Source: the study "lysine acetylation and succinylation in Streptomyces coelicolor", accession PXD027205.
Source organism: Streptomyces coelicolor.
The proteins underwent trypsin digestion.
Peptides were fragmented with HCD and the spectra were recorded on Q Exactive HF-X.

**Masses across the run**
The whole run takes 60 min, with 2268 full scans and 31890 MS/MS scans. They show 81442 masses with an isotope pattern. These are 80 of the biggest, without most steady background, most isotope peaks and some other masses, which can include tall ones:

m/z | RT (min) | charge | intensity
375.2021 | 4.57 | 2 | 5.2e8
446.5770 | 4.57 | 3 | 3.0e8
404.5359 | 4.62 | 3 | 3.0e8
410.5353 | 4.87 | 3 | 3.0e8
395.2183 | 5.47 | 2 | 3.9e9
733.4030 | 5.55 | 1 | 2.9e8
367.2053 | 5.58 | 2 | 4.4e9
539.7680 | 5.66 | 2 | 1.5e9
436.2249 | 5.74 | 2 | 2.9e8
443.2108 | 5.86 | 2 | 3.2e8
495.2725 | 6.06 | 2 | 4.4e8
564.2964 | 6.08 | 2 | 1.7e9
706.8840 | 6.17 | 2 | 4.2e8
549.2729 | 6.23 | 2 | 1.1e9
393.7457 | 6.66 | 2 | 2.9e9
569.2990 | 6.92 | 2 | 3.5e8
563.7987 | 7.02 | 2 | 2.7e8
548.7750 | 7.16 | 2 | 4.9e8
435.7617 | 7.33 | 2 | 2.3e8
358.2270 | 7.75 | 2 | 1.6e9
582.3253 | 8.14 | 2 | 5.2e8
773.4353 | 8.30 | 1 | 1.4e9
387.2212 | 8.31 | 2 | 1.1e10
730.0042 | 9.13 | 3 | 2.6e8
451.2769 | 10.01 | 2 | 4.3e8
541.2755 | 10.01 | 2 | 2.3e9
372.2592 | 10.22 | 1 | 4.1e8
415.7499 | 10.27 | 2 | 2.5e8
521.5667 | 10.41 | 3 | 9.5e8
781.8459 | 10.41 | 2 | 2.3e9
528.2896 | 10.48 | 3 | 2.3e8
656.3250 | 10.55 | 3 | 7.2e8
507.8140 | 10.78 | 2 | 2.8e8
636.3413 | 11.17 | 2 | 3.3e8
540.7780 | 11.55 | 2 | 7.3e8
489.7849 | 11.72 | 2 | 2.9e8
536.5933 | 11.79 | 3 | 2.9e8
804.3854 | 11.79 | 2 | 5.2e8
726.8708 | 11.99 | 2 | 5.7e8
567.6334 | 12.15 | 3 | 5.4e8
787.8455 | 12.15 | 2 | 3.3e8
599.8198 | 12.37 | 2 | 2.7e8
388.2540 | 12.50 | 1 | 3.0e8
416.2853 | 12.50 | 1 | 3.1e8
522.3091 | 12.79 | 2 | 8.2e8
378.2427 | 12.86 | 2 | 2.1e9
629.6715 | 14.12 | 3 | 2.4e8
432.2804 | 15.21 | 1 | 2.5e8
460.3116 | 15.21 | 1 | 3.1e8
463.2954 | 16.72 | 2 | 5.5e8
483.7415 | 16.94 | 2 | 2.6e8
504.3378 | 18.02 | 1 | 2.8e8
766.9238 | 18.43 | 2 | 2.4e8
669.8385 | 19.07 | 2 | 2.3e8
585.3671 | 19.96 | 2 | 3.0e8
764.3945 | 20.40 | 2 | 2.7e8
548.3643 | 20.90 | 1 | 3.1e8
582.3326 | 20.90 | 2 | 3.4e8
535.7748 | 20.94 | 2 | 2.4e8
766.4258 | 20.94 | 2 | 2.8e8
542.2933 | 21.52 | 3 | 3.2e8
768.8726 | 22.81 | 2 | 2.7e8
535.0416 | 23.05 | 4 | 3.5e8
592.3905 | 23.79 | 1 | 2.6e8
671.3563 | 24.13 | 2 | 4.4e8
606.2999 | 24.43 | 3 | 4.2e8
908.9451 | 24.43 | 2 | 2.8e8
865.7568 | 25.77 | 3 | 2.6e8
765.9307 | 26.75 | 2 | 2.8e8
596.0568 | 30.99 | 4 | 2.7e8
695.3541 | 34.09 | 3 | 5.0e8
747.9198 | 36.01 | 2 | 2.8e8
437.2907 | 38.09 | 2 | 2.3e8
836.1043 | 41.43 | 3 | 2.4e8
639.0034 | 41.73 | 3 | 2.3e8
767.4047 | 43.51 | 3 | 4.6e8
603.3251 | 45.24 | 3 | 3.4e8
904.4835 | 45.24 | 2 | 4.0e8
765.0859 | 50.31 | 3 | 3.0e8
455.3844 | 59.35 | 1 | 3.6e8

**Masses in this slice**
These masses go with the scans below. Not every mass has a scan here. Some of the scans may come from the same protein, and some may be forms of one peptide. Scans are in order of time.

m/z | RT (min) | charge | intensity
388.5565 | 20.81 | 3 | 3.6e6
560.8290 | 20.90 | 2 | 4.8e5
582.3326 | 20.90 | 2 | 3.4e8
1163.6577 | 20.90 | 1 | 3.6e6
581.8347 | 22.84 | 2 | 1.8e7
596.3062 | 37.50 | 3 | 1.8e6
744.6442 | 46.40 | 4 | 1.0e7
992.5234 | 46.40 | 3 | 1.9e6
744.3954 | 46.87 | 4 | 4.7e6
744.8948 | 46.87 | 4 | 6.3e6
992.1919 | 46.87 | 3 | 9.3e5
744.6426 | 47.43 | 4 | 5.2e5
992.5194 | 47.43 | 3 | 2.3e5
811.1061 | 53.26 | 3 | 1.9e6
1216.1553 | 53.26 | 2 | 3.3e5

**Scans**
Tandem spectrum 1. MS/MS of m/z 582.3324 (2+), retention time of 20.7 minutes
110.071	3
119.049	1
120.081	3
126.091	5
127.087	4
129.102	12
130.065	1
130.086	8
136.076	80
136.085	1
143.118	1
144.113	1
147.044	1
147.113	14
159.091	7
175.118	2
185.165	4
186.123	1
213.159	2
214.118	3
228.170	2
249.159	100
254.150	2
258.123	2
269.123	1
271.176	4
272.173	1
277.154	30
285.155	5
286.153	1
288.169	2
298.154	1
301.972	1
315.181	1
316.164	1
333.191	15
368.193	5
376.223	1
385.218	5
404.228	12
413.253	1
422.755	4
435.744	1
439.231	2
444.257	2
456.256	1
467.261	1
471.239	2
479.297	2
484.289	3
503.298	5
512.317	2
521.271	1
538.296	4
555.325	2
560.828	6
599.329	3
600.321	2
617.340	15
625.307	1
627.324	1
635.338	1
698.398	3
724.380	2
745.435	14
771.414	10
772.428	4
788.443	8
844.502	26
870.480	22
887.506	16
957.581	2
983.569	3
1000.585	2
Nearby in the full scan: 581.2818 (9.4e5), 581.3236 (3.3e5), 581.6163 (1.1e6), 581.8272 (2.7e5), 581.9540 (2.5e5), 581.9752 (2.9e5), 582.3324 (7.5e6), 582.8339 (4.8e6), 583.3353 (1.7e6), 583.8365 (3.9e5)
Top hit: YIVK(+43.01)NVAWK (90%)
Protein: Glutamine synthetase (glnA, P15106)
Ions assigned: y1-H2O 129.102, y1-NH3 130.086, Imm-Y 136.076, y1 147.113, Imm-W 159.091, int. IV-CO 185.165, int. NV-CO 186.123, int. IV 213.159, int. NV 214.118, a2 249.159, int. AW 258.123, int. VK(+43.01) 271.176, b2 277.154, int. NVA 285.155, y2-H2O 315.181, y2-NH3 316.164, y2 333.191, b3 376.223, int. VK(+43.01)N 385.218, y3 404.228, y7-NH3^2 435.744, y7^2 444.257, int. K(+43.01)NVA 456.256, int. VK(+43.01)NV 484.289, y4 503.298, y5 617.340, y6-NH3 771.414, y6 788.443, y7-NH3 870.480, y7 887.506, y8-NH3 983.569, y8 1000.585

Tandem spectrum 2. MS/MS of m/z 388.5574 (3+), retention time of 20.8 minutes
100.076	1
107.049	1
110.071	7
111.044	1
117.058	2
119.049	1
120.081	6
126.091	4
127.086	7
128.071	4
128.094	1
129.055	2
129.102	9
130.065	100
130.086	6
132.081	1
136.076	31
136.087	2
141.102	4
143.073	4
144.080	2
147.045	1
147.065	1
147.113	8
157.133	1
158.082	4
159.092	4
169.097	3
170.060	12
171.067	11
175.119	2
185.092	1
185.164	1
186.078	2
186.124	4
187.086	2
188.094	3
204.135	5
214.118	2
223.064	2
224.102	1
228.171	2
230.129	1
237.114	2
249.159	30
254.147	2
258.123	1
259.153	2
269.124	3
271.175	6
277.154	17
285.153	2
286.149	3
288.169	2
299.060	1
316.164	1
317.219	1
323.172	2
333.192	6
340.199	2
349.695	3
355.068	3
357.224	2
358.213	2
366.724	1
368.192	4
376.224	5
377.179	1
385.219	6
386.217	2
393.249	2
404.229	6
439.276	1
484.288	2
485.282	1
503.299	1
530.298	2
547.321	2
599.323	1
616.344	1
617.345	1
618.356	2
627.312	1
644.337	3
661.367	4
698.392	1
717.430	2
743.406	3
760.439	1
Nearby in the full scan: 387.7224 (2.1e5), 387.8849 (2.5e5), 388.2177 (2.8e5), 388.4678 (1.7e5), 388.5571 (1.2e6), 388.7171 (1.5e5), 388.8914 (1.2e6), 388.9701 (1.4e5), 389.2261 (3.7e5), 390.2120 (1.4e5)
The same neutral mass as scan 1, at another charge and at about the same time. Shared peaks include scan 1's b2, b3, y1, y2, y3, y4 and y5.
Top hit: YIVK(+43.01)NVAWK (90%)
Protein: Glutamine synthetase (glnA, P15106)
Ions assigned: y1-H2O 129.102, y1-NH3 130.086, Imm-Y 136.076, y1 147.113, Imm-W 159.092, a2 249.159, b2 277.154, y2-NH3 316.164, y2 333.192, b3-H2O 358.213, b3 376.224, int. VK(+43.01)N 385.219, y6-NH3^2 386.217, y3 404.229, int. VK(+43.01)NV 484.288, y4 503.299, b4-NH3 530.298, b4 547.321, y5 617.345, b5-NH3 644.337, b5 661.367, b6-NH3 743.406, b6 760.439

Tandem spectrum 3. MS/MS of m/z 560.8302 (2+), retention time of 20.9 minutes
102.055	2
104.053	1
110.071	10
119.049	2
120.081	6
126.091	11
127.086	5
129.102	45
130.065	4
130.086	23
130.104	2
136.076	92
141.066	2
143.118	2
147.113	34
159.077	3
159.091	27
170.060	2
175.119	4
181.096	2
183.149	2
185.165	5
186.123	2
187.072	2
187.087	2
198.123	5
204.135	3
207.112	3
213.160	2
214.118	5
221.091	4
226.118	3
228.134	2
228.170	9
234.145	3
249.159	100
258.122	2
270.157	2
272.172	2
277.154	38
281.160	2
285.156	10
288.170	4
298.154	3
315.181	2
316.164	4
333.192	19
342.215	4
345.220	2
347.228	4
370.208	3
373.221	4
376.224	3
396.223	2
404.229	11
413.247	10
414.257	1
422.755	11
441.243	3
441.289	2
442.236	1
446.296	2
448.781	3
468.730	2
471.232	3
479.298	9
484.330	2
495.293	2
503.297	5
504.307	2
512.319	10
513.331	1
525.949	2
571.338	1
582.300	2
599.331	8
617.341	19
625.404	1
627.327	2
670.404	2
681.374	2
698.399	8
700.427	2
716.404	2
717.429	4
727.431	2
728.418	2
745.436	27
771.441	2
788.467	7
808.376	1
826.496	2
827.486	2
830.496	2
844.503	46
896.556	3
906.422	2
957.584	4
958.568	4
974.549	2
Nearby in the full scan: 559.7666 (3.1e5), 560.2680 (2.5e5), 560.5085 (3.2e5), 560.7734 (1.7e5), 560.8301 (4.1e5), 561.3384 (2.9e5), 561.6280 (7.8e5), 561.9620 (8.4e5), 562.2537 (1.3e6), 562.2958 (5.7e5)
Against scan 1, the neutral mass is about 43.00 Da lighter. The peaks in common include that scan's b2, b3, y1, y2, y3, y4 and y5. Shifted by that mass, divided by the ion's charge: that scan's y6 to 745.436, y7 to 844.503, y7^2 to 422.755, y8 to 957.584.
Top hit: YIVKNVAWK (99%)
Protein: Glutamine synthetase (glnA, P15106)
Ions assigned: y1-H2O 129.102, y1-NH3 130.086, y1-H2O M+1 130.104, Imm-Y 136.076, y1 147.113, Imm-W 159.091, int. IV-CO 185.165, int. NV-CO 186.123, int. IV 213.160, int. NV 214.118, int. VK 228.170, a2 249.159, int. AW 258.122, b2 277.154, int. NVA 285.156, y2-H2O 315.181, y2-NH3 316.164, y2 333.192, int. VKN 342.215, y6^2 373.221, b3 376.224, y3 404.229, int. KNVA 413.247, y7^2 422.755, int. NVAW 471.232, y8^2 479.298, y4 503.297, y5 617.341, b6 717.429, y6 745.436, b7-NH3 771.441, b7 788.467, y7 844.503, y8 957.584, b8 974.549

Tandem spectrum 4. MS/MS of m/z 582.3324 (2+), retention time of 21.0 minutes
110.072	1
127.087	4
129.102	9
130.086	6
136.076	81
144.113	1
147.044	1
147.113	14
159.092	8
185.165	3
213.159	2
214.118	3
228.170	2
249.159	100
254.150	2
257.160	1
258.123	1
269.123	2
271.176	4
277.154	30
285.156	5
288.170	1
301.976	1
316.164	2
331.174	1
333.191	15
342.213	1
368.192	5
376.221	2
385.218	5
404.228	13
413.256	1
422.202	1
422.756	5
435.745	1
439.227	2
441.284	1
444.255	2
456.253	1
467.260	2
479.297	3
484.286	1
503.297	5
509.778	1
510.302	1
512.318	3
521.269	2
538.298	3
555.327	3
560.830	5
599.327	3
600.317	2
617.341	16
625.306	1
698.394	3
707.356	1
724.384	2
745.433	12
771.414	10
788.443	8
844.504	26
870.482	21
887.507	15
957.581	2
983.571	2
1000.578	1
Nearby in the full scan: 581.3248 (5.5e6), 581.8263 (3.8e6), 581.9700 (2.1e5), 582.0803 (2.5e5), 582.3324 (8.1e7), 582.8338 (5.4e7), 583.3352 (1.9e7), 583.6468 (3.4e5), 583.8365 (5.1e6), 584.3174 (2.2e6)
The same precursor as scan 1 and at about the same time. Recurring here: scan 1's y2, y3, y4, y5, y6, y7, y7^2 and y8.
Top hit: YIVK(+43.01)NVAWK (90%)
Protein: Glutamine synthetase (glnA, P15106)
Ions assigned: y1-H2O 129.102, y1-NH3 130.086, Imm-Y 136.076, y1 147.113, Imm-W 159.092, int. IV-CO 185.165, int. IV 213.159, int. NV 214.118, a2 249.159, int. AW 258.123, int. VK(+43.01) 271.176, b2 277.154, int. NVA 285.156, y2-NH3 316.164, y2 333.191, b3 376.221, int. VK(+43.01)N 385.218, y3 404.228, y7-NH3^2 435.745, y7^2 444.255, int. K(+43.01)NVA 456.253, int. VK(+43.01)NV 484.286, y4 503.297, y5-NH3 600.317, y5 617.341, y6-NH3 771.414, y6 788.443, y7-NH3 870.482, y7 887.507, y8-NH3 983.571, y8 1000.578

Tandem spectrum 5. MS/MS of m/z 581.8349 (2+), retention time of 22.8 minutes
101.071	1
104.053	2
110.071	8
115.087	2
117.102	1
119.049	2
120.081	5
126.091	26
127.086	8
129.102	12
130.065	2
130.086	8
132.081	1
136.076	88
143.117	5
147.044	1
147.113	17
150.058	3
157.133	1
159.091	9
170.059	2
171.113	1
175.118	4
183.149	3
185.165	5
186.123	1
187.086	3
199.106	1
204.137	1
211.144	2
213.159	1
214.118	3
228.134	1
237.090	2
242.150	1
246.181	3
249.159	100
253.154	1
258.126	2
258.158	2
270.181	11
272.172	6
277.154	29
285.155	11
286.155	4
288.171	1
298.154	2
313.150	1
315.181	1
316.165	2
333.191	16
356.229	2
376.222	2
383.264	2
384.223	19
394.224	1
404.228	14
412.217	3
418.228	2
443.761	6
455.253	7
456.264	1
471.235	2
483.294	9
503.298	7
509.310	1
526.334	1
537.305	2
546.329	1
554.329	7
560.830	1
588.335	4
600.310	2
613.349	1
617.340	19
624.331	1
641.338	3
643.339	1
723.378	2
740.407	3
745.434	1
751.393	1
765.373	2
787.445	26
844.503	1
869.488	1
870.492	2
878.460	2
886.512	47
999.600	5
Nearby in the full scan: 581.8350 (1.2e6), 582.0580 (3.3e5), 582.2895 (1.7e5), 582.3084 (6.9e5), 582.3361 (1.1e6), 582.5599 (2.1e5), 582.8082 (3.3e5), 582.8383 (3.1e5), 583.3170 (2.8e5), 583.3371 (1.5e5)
Compared with scan 3, the neutral mass is about 42.01 Da heavier. Shared peaks include scan 3's b2, b3, y1, y2, y3, y4 and y5. Shifted by that mass, divided by the ion's charge: scan 3's y6 to 787.445, y6^2 to 394.224, y7 to 886.512, y7^2 to 443.761, y8 to 999.600.
Top hit: YIVK(+42.01)NVAWK (99%)
Protein: Glutamine synthetase (glnA, P15106)
Ions assigned: Imm-K(ac)-NH3 126.091, y1-H2O 129.102, y1-NH3 130.086, Imm-Y 136.076, Imm-K(ac) 143.117, y1 147.113, Imm-W 159.091, int. VA 171.113, int. IV-CO 185.165, int. NV-CO 186.123, int. IV 213.159, int. NV 214.118, a2 249.159, int. VK(+42.01) 270.181, b2 277.154, int. K(+42.01)N 285.155, y2-H2O 315.181, y2-NH3 316.165, y2 333.191, b3 376.222, int. IVK(+42.01) 383.264, int. VK(+42.01)N 384.223, y6^2 394.224, y3 404.228, y7^2 443.761, int. NVAW 471.235, int. VK(+42.01)NV 483.294, y4 503.298, b4 546.329, y5-NH3 600.310, y5 617.340, b5-NH3 643.339, y6 787.445, y7-NH3 869.488, y7 886.512, y8 999.600

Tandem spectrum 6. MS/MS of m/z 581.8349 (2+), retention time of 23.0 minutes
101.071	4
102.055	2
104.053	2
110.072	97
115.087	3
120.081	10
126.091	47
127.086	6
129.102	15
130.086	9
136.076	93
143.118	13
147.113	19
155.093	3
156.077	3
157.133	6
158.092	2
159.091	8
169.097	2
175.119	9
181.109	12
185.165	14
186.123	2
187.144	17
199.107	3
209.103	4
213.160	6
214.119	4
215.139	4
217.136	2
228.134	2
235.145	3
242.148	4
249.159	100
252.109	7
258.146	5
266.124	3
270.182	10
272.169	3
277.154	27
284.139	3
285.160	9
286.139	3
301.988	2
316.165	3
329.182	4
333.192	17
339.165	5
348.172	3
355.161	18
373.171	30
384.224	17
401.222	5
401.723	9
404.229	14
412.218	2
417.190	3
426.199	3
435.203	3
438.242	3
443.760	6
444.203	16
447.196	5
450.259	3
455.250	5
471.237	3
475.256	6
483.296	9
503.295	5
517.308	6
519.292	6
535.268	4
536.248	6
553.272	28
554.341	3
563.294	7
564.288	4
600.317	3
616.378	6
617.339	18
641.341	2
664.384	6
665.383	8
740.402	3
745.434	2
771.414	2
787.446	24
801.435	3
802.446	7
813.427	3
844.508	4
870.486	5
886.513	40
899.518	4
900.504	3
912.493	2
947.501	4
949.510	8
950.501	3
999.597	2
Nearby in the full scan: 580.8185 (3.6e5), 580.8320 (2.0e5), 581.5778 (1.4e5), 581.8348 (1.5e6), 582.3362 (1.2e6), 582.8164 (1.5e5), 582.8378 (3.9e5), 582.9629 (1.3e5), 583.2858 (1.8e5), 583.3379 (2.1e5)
The same precursor as scan 5 and at about the same time. Recurring here: scan 5's y2, y3, y4, y5, y6, y7, y7^2 and y8.
Top hit: YIVK(+42.01)NVAWK (99%)
Protein: Glutamine synthetase (glnA, P15106)
Ions assigned: Imm-K(ac)-NH3 126.091, y1-H2O 129.102, y1-NH3 130.086, Imm-Y 136.076, Imm-K(ac) 143.118, y1 147.113, Imm-W 159.091, a2 249.159, b2 277.154, y2-NH3 316.165, y2 333.192, int. VK(+42.01)N 384.224, y3 404.229, y7^2 443.760, int. NVAW 471.237, y4 503.295, y5-NH3 600.317, y5 617.339, y6 787.446, y7 886.513, y8 999.597

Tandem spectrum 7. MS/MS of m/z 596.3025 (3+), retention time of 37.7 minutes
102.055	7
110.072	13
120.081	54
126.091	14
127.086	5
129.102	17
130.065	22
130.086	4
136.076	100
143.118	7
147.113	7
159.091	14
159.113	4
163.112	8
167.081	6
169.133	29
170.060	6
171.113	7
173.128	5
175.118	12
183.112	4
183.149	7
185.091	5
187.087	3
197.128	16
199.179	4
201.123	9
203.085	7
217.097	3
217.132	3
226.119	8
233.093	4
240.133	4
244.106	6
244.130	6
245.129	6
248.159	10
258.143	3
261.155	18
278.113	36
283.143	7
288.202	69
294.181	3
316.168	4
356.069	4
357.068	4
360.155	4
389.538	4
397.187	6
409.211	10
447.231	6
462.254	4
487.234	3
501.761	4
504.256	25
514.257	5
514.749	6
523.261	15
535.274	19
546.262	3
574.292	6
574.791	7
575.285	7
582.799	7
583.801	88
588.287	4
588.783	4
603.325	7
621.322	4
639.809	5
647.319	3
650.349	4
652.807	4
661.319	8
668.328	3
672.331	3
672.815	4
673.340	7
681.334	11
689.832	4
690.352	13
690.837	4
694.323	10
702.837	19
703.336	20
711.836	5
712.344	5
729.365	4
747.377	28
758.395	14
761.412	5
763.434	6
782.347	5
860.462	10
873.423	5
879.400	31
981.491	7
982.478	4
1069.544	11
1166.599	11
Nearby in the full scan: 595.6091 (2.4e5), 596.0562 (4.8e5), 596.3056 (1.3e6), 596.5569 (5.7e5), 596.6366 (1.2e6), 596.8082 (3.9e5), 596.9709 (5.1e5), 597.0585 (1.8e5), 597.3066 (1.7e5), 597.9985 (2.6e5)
Top hit: GGYFPVPPVDHFADLR (80%); or another sequence or form (20%)
Protein: Glutamine synthetase (glnA, P15106), if the peptide is right
Ions assigned: Imm-H 110.072, Imm-F 120.081, Imm-Y 136.076, int. PV-CO 169.133, y1 175.118, int. PV 197.128, int. FP-CO 217.132, int. FP 245.129, b3 278.113, y2 288.202, int. PVP 294.181, int. PPVD 409.211, y9^2 535.274, y10-NH3^2 575.285, y10^2 583.801, y5-H2O 603.325, y12-NH3^2 673.340, y6 758.395, y7 873.423, y9 1069.544, y10 1166.599

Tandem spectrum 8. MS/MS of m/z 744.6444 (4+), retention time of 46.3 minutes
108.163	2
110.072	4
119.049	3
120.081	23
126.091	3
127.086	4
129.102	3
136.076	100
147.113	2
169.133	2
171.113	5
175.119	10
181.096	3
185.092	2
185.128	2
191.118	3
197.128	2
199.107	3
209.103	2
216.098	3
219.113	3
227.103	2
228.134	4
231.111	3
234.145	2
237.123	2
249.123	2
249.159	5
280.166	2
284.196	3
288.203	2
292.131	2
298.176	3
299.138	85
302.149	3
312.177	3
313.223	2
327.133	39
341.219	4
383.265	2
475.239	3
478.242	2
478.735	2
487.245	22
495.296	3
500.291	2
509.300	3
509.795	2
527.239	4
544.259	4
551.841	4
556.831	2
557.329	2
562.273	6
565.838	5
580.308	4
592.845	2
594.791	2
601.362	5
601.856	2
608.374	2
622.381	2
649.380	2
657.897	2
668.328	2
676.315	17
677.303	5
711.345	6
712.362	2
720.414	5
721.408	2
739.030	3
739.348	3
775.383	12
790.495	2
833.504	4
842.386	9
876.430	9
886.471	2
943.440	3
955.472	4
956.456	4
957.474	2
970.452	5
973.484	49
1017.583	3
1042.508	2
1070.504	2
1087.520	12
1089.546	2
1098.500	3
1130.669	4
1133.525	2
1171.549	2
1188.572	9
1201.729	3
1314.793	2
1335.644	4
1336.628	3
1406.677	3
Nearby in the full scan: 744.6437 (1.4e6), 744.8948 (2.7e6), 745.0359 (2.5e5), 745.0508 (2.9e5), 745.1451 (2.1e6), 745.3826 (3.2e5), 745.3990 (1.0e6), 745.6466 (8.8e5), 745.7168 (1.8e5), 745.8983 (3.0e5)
Top hit: YYIGGILK(+43.01)HAPSLLAFTNPTVNSYHR (85%); or another sequence or form (15%)
Protein: Glutamine synthetase (glnA, P15106)
Ions assigned: Imm-H 110.072, Imm-F 120.081, Imm-Y 136.076, int. IG 171.113, y1 175.119, int. PT-H2O 181.096, int. PS 185.092, int. LA 185.128, int. AF-CO 191.118, int. PT 199.107, int. HA 209.103, int. TN 216.098, int. AF 219.113, int. IGG 228.134, int. FT-H2O 231.111, int. FT 249.123, int. PSL-H2O 280.166, int. GIL 284.196, int. PSL 298.176, a2 299.138, y2 312.177, b2 327.133, int. IGGI 341.219, y3 475.239, y8-H2O^2 478.242, y8-NH3^2 478.735, y8^2 487.245, y4-H2O 544.259, y4 562.273, y10^2 594.791, y11^2 668.328, y5 676.315, y6 775.383, y7 876.430, y8-H2O 955.472, y8-NH3 956.456, y8 973.484, y9-NH3 1070.504, y9 1087.520, y10-NH3 1171.549, y10 1188.572, y11 1335.644, y12 1406.677

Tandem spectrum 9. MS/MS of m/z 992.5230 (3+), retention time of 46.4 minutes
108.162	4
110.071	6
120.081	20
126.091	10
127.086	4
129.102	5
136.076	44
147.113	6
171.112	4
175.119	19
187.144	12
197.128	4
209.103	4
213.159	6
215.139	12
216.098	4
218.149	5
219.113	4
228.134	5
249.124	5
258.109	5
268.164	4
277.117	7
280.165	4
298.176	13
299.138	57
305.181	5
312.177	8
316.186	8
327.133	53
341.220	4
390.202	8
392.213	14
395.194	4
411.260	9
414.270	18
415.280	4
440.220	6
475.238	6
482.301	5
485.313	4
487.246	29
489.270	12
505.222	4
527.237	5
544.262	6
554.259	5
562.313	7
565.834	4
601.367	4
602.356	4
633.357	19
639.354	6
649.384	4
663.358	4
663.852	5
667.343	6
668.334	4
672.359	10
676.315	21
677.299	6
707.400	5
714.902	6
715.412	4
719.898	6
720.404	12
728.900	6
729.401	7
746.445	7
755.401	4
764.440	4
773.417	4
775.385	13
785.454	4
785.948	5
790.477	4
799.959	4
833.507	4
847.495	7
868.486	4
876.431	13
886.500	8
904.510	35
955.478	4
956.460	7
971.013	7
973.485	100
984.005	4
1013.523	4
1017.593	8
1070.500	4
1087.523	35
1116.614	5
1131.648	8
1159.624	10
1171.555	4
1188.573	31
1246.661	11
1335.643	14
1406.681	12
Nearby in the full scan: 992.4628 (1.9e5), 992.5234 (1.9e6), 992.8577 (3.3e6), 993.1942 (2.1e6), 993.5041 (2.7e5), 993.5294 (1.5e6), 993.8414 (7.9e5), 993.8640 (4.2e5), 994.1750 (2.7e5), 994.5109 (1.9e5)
The same neutral mass as scan 8, at another charge and at about the same time. Shared peaks include that scan's y6, y7, y8, y8^2, y9, y10, y11 and y12.
Top hit: YYIGGILK(+43.01)HAPSLLAFTNPTVNSYHR (85%); or another sequence or form (15%)
Protein: Glutamine synthetase (glnA, P15106)
Ions assigned: Imm-H 110.071, Imm-F 120.081, Imm-Y 136.076, int. IG 171.112, y1 175.119, int. HA 209.103, int. TN 216.098, int. AF 219.113, int. IGG 228.134, int. FT 249.124, int. PSL-H2O 280.165, int. PSL 298.176, a2 299.138, y2 312.177, b2 327.133, int. IGGI 341.220, int. PSLL 411.260, b3 440.220, y3 475.238, int. PSLLA 482.301, y8^2 487.246, y9^2 544.262, b5 554.259, a6 639.354, b12-H2O^2 663.358, b6 667.343, b12^2 672.359, y5 676.315, b13-H2O^2 719.898, b13^2 728.900, b13^2 M+1 729.401, y6 775.385, y7 876.431, y8-H2O 955.478, y8-NH3 956.460, y8 973.485, y9-NH3 1070.500, y9 1087.523, b10 1159.624, y10-NH3 1171.555, y10 1188.573, y11 1335.643, y12 1406.681

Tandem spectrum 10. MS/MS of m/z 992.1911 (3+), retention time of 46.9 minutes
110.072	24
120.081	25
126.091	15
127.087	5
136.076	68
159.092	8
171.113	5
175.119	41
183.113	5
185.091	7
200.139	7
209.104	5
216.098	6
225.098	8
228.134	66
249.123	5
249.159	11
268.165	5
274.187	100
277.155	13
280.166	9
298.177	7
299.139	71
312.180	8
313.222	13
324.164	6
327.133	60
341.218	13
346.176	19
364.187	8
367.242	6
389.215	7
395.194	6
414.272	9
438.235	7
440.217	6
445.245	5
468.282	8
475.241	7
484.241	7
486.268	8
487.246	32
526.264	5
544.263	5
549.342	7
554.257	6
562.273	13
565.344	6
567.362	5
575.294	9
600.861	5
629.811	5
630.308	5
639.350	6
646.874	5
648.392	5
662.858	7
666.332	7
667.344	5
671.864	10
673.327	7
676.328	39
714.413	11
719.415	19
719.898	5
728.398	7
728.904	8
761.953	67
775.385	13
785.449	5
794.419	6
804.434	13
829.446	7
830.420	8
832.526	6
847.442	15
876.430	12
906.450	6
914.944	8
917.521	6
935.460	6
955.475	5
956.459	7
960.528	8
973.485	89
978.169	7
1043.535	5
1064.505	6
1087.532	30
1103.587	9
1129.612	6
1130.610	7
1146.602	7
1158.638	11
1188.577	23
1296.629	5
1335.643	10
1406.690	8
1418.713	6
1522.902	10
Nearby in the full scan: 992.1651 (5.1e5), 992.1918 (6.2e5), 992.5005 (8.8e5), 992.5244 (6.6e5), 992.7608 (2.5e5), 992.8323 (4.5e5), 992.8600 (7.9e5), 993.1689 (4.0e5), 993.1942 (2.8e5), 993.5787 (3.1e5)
Against scan 9, the neutral mass is about 1.00 Da lighter. Recurring here: that scan's y7, y8, y8^2, y9, y9^2, y10, y11 and y12. Moved by the same mass, divided by the ion's charge: that scan's b10 to 1158.638, b12^2 to 671.864, b13^2 to 728.398.
Top hit: YYIGGILK(+42.01)HAPSLLAFTNPTVNSYHR (99%)
Protein: Glutamine synthetase (glnA, P15106)
Ions assigned: Imm-H 110.072, Imm-F 120.081, Imm-K(ac)-NH3 126.091, Imm-Y 136.076, int. IG 171.113, y1 175.119, int. PS 185.091, int. HA 209.104, int. TN 216.098, int. IGG 228.134, int. FT 249.123, int. YI-CO 249.159, int. YI 277.155, int. PSL-H2O 280.166, int. PSL 298.177, a2 299.139, y2 312.180, b2 327.133, int. IGGI 341.218, b3 440.217, y3 475.241, y8^2 487.246, a5 526.264, y9^2 544.263, b5 554.257, y4 562.273, a6 639.350, b12-H2O^2 662.858, b6 667.344, b12^2 671.864, b13-NH3^2 719.898, b13^2 728.398, b13^2 M+1 728.904, y6 775.385, y7 876.430, y8-H2O 955.475, y8-NH3 956.459, y8 973.485, y9 1087.532, b10 1158.638, y10 1188.577, y11 1335.643, y12 1406.690

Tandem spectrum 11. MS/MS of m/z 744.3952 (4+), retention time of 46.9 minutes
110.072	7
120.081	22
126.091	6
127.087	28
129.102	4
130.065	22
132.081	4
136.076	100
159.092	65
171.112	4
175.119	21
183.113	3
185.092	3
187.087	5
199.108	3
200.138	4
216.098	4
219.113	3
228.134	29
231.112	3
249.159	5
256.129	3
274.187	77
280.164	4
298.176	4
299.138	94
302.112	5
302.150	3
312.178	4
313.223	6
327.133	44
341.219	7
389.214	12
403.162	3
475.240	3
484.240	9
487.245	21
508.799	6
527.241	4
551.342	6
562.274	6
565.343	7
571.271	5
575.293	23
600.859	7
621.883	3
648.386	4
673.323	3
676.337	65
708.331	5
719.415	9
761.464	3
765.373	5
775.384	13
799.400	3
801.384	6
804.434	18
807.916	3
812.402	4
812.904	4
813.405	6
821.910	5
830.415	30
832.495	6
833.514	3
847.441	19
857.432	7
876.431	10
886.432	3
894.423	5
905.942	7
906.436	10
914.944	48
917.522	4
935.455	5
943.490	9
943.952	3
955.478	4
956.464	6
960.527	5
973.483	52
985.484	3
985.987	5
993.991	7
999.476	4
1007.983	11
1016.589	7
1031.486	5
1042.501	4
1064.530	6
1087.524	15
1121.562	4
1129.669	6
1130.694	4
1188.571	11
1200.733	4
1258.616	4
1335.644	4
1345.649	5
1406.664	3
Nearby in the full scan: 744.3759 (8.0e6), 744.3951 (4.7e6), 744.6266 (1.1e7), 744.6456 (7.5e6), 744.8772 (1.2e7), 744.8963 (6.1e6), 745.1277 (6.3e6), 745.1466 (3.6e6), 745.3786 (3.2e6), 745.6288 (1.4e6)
Same neutral mass as scan 10, in a different charge state and at about the same time. Shared peaks include scan 10's y4, y6, y7, y8, y8^2, y9, y10 and y11.
Top hit: YYIGGILK(+42.01)HAPSLLAFTNPTVNSYHR (90%)
Protein: Glutamine synthetase (glnA, P15106)
Ions assigned: Imm-H 110.072, Imm-F 120.081, Imm-K(ac)-NH3 126.091, Imm-Y 136.076, y1 175.119, int. IGG 228.134, int. APS 256.129, int. PSL-H2O 280.164, int. PSL 298.176, a2 299.138, y2 312.178, b2 327.133, int. IGGI 341.219, y3 475.240, y8^2 487.245, y4 562.274, y6 775.384, y14-H2O^2 807.916, y7 876.431, y8-H2O 955.478, y8-NH3 956.464, y8 973.483, y9 1087.524, y10 1188.571, y11 1335.644

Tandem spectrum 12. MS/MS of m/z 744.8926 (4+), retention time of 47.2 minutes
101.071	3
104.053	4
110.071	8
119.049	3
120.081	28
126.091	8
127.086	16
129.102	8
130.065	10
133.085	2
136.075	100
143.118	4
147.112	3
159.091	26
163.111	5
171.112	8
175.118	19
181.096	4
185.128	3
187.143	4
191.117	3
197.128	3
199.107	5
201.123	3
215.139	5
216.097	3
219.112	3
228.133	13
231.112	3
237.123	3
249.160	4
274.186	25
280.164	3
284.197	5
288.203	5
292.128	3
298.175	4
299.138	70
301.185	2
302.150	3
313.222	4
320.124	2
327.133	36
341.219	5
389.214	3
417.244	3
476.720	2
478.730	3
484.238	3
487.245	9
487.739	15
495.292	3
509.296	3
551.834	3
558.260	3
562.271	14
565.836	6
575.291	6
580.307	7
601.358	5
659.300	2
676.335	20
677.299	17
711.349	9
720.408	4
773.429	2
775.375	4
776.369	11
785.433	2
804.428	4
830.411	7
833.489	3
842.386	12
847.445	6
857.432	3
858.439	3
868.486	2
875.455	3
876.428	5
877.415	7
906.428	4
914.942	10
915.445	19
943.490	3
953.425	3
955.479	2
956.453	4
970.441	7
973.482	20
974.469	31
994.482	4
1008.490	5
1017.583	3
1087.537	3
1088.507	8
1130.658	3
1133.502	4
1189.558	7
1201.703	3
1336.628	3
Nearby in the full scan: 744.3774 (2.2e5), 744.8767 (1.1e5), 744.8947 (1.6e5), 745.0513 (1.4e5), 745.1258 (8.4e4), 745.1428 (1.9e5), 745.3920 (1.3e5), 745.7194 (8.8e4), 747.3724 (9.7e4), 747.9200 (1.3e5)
Top hit: YYIGGILK(+42.01)HAPSLLAFTNPTVN(+0.98)SYHR as its M+1 isotope (80%); or another sequence or form (20%)
Protein: Glutamine synthetase (glnA, P15106), if the peptide is right
Ions assigned: Imm-H 110.071, Imm-F 120.081, Imm-K(ac)-NH3 126.091, Imm-Y 136.075, Imm-K(ac) 143.118, int. IG 171.112, y1 175.118, int. PT-H2O 181.096, int. LA 185.128, int. AF-CO 191.117, int. PT 199.107, int. SL 201.123, int. TN 216.097, int. AF 219.112, int. IGG 228.133, int. PSL-H2O 280.164, int. LK(+42.01) 284.197, int. PSL 298.175, a2 299.138, b2 327.133, int. IGGI 341.219, y8-H2O^2 478.730, y8^2 487.739, y4 562.271, y5 677.299, y6 776.369, y7 877.415, y8-H2O 956.453, y8 974.469, y9 1088.507, y10 1189.558, y11 1336.628

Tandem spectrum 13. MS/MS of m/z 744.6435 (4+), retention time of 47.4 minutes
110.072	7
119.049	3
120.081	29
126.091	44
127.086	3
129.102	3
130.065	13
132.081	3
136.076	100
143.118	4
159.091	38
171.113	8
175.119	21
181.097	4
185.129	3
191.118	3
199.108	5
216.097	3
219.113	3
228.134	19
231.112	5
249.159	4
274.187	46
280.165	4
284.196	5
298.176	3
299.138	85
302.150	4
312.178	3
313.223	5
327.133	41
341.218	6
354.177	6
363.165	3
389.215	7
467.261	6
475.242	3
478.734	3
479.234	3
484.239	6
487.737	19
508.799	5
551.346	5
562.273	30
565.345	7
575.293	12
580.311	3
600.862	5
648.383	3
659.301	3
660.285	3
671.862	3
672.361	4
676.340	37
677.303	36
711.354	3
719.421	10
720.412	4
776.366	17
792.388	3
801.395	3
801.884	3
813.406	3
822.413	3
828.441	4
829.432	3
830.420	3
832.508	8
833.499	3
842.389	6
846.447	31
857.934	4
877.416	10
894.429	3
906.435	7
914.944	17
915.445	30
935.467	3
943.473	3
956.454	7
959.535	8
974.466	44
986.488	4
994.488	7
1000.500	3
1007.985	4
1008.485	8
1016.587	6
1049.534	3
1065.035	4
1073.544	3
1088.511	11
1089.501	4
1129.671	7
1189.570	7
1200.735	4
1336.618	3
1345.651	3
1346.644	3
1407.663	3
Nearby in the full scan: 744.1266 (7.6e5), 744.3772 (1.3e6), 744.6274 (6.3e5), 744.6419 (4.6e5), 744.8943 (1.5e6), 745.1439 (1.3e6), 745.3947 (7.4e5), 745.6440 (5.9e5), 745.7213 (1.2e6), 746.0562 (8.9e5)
Top hit: no confident match

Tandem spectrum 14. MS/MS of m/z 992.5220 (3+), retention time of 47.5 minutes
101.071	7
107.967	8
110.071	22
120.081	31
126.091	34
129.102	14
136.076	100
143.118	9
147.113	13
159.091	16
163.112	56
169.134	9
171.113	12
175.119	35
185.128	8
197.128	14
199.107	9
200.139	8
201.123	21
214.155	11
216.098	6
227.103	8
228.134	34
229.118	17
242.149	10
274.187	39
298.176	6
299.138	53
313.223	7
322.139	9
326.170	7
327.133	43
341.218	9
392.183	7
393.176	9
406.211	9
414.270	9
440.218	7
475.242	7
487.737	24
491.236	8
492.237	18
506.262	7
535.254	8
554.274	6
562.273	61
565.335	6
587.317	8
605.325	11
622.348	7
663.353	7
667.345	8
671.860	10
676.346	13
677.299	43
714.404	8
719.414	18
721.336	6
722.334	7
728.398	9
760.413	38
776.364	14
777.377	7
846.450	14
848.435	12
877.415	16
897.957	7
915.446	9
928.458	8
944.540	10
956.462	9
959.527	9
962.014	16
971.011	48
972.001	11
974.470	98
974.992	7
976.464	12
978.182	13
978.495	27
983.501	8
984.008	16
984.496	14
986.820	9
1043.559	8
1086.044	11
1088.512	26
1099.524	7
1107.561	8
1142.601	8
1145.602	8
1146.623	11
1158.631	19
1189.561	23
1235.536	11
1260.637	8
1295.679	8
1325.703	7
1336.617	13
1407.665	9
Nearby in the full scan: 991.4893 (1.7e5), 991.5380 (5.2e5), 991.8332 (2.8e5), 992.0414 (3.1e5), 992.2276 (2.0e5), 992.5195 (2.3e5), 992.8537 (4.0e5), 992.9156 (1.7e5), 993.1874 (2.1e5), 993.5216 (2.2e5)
Against scan 11, this peptide measures about 0.99 Da heavier. Shared peaks include scan 11's b2, y1, y3 and y4. Moved by the same mass, divided by the ion's charge: scan 11's y6 to 776.364, y7 to 877.415, y8 to 974.470, y8^2 to 487.737, y9 to 1088.512.
Top hit: YYIGGILK(+42.01)HAPSLLAFTNPTVN(+0.98)SYHR (55%); or another sequence or form (45%)
Protein: Glutamine synthetase (glnA, P15106), if the peptide is right
Ions assigned: Imm-H 110.071, Imm-F 120.081, Imm-K(ac)-NH3 126.091, Imm-Y 136.076, Imm-K(ac) 143.118, int. IG 171.113, y1 175.119, int. LA 185.128, int. PT 199.107, int. SL 201.123, int. TN 216.098, int. IGG 228.134, int. PSL 298.176, a2 299.138, b2 327.133, int. IGGI 341.218, b3 440.218, y3 475.242, y8^2 487.737, y4 562.273, b12-NH3^2 663.353, b6 667.345, b12^2 671.860, y5 677.299, b13^2 728.398, y6 776.364, y7 877.415, y8-H2O 956.462, y8 974.470, y9 1088.512, b10 1158.631, y10 1189.561, y11 1336.617, y12 1407.665

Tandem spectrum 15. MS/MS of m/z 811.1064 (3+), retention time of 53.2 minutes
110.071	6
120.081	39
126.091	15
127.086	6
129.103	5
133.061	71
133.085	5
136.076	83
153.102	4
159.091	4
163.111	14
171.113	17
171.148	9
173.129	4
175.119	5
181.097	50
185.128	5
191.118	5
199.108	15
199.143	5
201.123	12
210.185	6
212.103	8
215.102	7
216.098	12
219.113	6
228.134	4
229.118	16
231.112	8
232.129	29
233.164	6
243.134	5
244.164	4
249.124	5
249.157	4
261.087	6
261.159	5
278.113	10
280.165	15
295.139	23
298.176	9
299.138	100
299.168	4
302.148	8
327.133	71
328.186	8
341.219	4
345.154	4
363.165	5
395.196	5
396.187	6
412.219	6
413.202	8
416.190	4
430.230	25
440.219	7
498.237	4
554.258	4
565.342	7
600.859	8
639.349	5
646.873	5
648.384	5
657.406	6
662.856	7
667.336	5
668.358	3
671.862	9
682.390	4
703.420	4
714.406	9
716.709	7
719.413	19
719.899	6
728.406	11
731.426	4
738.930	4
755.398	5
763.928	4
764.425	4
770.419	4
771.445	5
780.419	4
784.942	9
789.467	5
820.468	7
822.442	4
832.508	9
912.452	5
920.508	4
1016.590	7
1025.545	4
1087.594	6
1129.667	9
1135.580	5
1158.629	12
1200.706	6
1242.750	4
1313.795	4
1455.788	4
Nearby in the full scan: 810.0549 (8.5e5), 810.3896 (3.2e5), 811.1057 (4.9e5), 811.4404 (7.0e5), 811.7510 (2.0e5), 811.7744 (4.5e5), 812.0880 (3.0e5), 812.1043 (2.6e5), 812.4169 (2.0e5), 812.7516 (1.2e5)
Compared with scan 10, the neutral mass is about 543.25 Da lighter. Shared peaks include that scan's b2, b3, b5, b6, b10, b12^2 and b13^2. Shifted by that mass: scan 10's y6 to 232.129 (y2 here), y8 to 430.230 (y4 here).
Top hit: YYIGGILK(+42.01)HAPSLLAFTNPTVN (99%)
Protein: Glutamine synthetase (glnA, P15106)
Ions assigned: Imm-H 110.071, Imm-F 120.081, Imm-K(ac)-NH3 126.091, y1 133.061, Imm-Y 136.076, int. IG 171.113, int. SL-CO 173.129, int. PT-H2O 181.097, int. LA 185.128, int. AF-CO 191.118, int. PT 199.108, int. SL 201.123, int. NP 212.103, y2-NH3 215.102, int. TN 216.098, int. AF 219.113, int. IGG 228.134, int. FT-H2O 231.112, y2 232.129, int. FT 249.124, int. PSL-H2O 280.165, int. PSL 298.176, a2 299.138, b2 327.133, int. IGGI 341.219, int. FTN-H2O 345.154, int. FTN 363.165, a3 412.219, y4-NH3 413.202, y4 430.230, b3 440.219, b5 554.258, a6 639.349, b12-H2O^2 662.856, b6 667.336, b12^2 671.862, b13-NH3^2 719.899, b13^2 728.406, b7 780.419, b14^2 784.942, b15^2 820.468, b9 1087.594, b10 1158.629, b13 1455.788

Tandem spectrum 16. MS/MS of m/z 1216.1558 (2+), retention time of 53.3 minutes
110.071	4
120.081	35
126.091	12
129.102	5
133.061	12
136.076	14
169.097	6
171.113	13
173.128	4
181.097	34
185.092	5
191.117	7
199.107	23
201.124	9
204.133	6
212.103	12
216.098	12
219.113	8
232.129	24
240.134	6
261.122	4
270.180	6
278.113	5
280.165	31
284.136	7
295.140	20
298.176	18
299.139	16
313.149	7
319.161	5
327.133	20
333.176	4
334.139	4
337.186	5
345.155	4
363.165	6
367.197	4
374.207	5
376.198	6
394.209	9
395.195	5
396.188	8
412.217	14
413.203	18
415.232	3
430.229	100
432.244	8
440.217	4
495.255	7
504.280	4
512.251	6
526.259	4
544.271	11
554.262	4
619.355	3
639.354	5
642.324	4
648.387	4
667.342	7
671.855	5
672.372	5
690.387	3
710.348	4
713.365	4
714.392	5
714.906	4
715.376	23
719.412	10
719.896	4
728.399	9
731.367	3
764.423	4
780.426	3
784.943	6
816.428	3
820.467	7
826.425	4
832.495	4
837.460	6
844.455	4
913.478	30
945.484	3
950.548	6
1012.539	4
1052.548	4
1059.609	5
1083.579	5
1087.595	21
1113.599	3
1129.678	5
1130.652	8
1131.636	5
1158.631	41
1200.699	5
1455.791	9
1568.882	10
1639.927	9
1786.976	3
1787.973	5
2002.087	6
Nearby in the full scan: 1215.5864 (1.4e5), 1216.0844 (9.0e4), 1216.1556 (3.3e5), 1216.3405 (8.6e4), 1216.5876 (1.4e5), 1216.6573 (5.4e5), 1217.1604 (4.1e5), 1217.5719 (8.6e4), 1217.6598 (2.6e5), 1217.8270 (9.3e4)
The same neutral mass as scan 15, at another charge and at about the same time. Shared peaks include that scan's b12^2, b13, b13^2, b14^2, b15^2, y1, y2 and y4.
Top hit: YYIGGILK(+42.01)HAPSLLAFTNPTVN (99%)
Protein: Glutamine synthetase (glnA, P15106)
Ions assigned: Imm-H 110.071, Imm-F 120.081, Imm-K(ac)-NH3 126.091, y1 133.061, Imm-Y 136.076, int. AP 169.097, int. IG 171.113, int. SL-CO 173.128, int. PT-H2O 181.097, int. PS 185.092, int. AF-CO 191.117, int. PT 199.107, int. SL 201.124, int. NP 212.103, int. TN 216.098, int. AF 219.113, y2 232.129, int. PSL-H2O 280.165, int. TNP-H2O 295.140, int. PSL 298.176, a2 299.139, int. TNP 313.149, b2 327.133, y3 333.176, int. FTN-H2O 345.155, int. FTN 363.165, a3 412.217, y4-NH3 413.203, y4 430.229, b3 440.217, y5-H2O 526.259, y5 544.271, b5 554.262, b6 667.342, b12^2 671.855, b13-NH3^2 719.896, b13^2 728.399, b7 780.426, b14^2 784.943, b15^2 820.467, b8 950.548, b9 1087.595, b10 1158.631, b13 1455.791, b14 1568.882, b15 1639.927, b16 1786.976, b16 M+1 1787.973, b18 2002.087

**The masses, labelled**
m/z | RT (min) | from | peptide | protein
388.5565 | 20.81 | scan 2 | YIVK(+43.01)NVAWK | glnA
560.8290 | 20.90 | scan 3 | YIVKNVAWK | glnA
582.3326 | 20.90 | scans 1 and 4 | YIVK(+43.01)NVAWK | glnA
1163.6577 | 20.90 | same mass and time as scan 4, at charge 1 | YIVK(+43.01)NVAWK | glnA
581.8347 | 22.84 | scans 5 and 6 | YIVK(+42.01)NVAWK | glnA
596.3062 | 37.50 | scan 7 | GGYFPVPPVDHFADLR (uncertain) | glnA, if the peptide is right
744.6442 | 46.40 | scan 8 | YYIGGILK(+43.01)HAPSLLAFTNPTVNSYHR | glnA
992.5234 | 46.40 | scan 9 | YYIGGILK(+43.01)HAPSLLAFTNPTVNSYHR | glnA
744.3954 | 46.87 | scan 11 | YYIGGILK(+42.01)HAPSLLAFTNPTVNSYHR | glnA
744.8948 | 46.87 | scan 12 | YYIGGILK(+42.01)HAPSLLAFTNPTVN(+0.98)SYHR as its M+1 isotope (uncertain) | glnA, if the peptide is right
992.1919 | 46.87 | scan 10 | YYIGGILK(+42.01)HAPSLLAFTNPTVNSYHR | glnA
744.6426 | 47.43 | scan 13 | unknown | -
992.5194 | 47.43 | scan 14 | YYIGGILK(+42.01)HAPSLLAFTNPTVN(+0.98)SYHR (uncertain) | glnA, if the peptide is right
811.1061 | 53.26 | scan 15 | YYIGGILK(+42.01)HAPSLLAFTNPTVN | glnA
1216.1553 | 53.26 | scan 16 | YYIGGILK(+42.01)HAPSLLAFTNPTVN | glnA

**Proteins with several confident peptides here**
- Scans 1, 2, 3, 4, 5, 6, 8, 9, 10, 11, 15 and 16: 3 peptides of Glutamine synthetase (glnA, P15106). These scans cover residues 238-246 and 295-320 of its 469 residues. Scans 7, 12 and 14 may belong here too.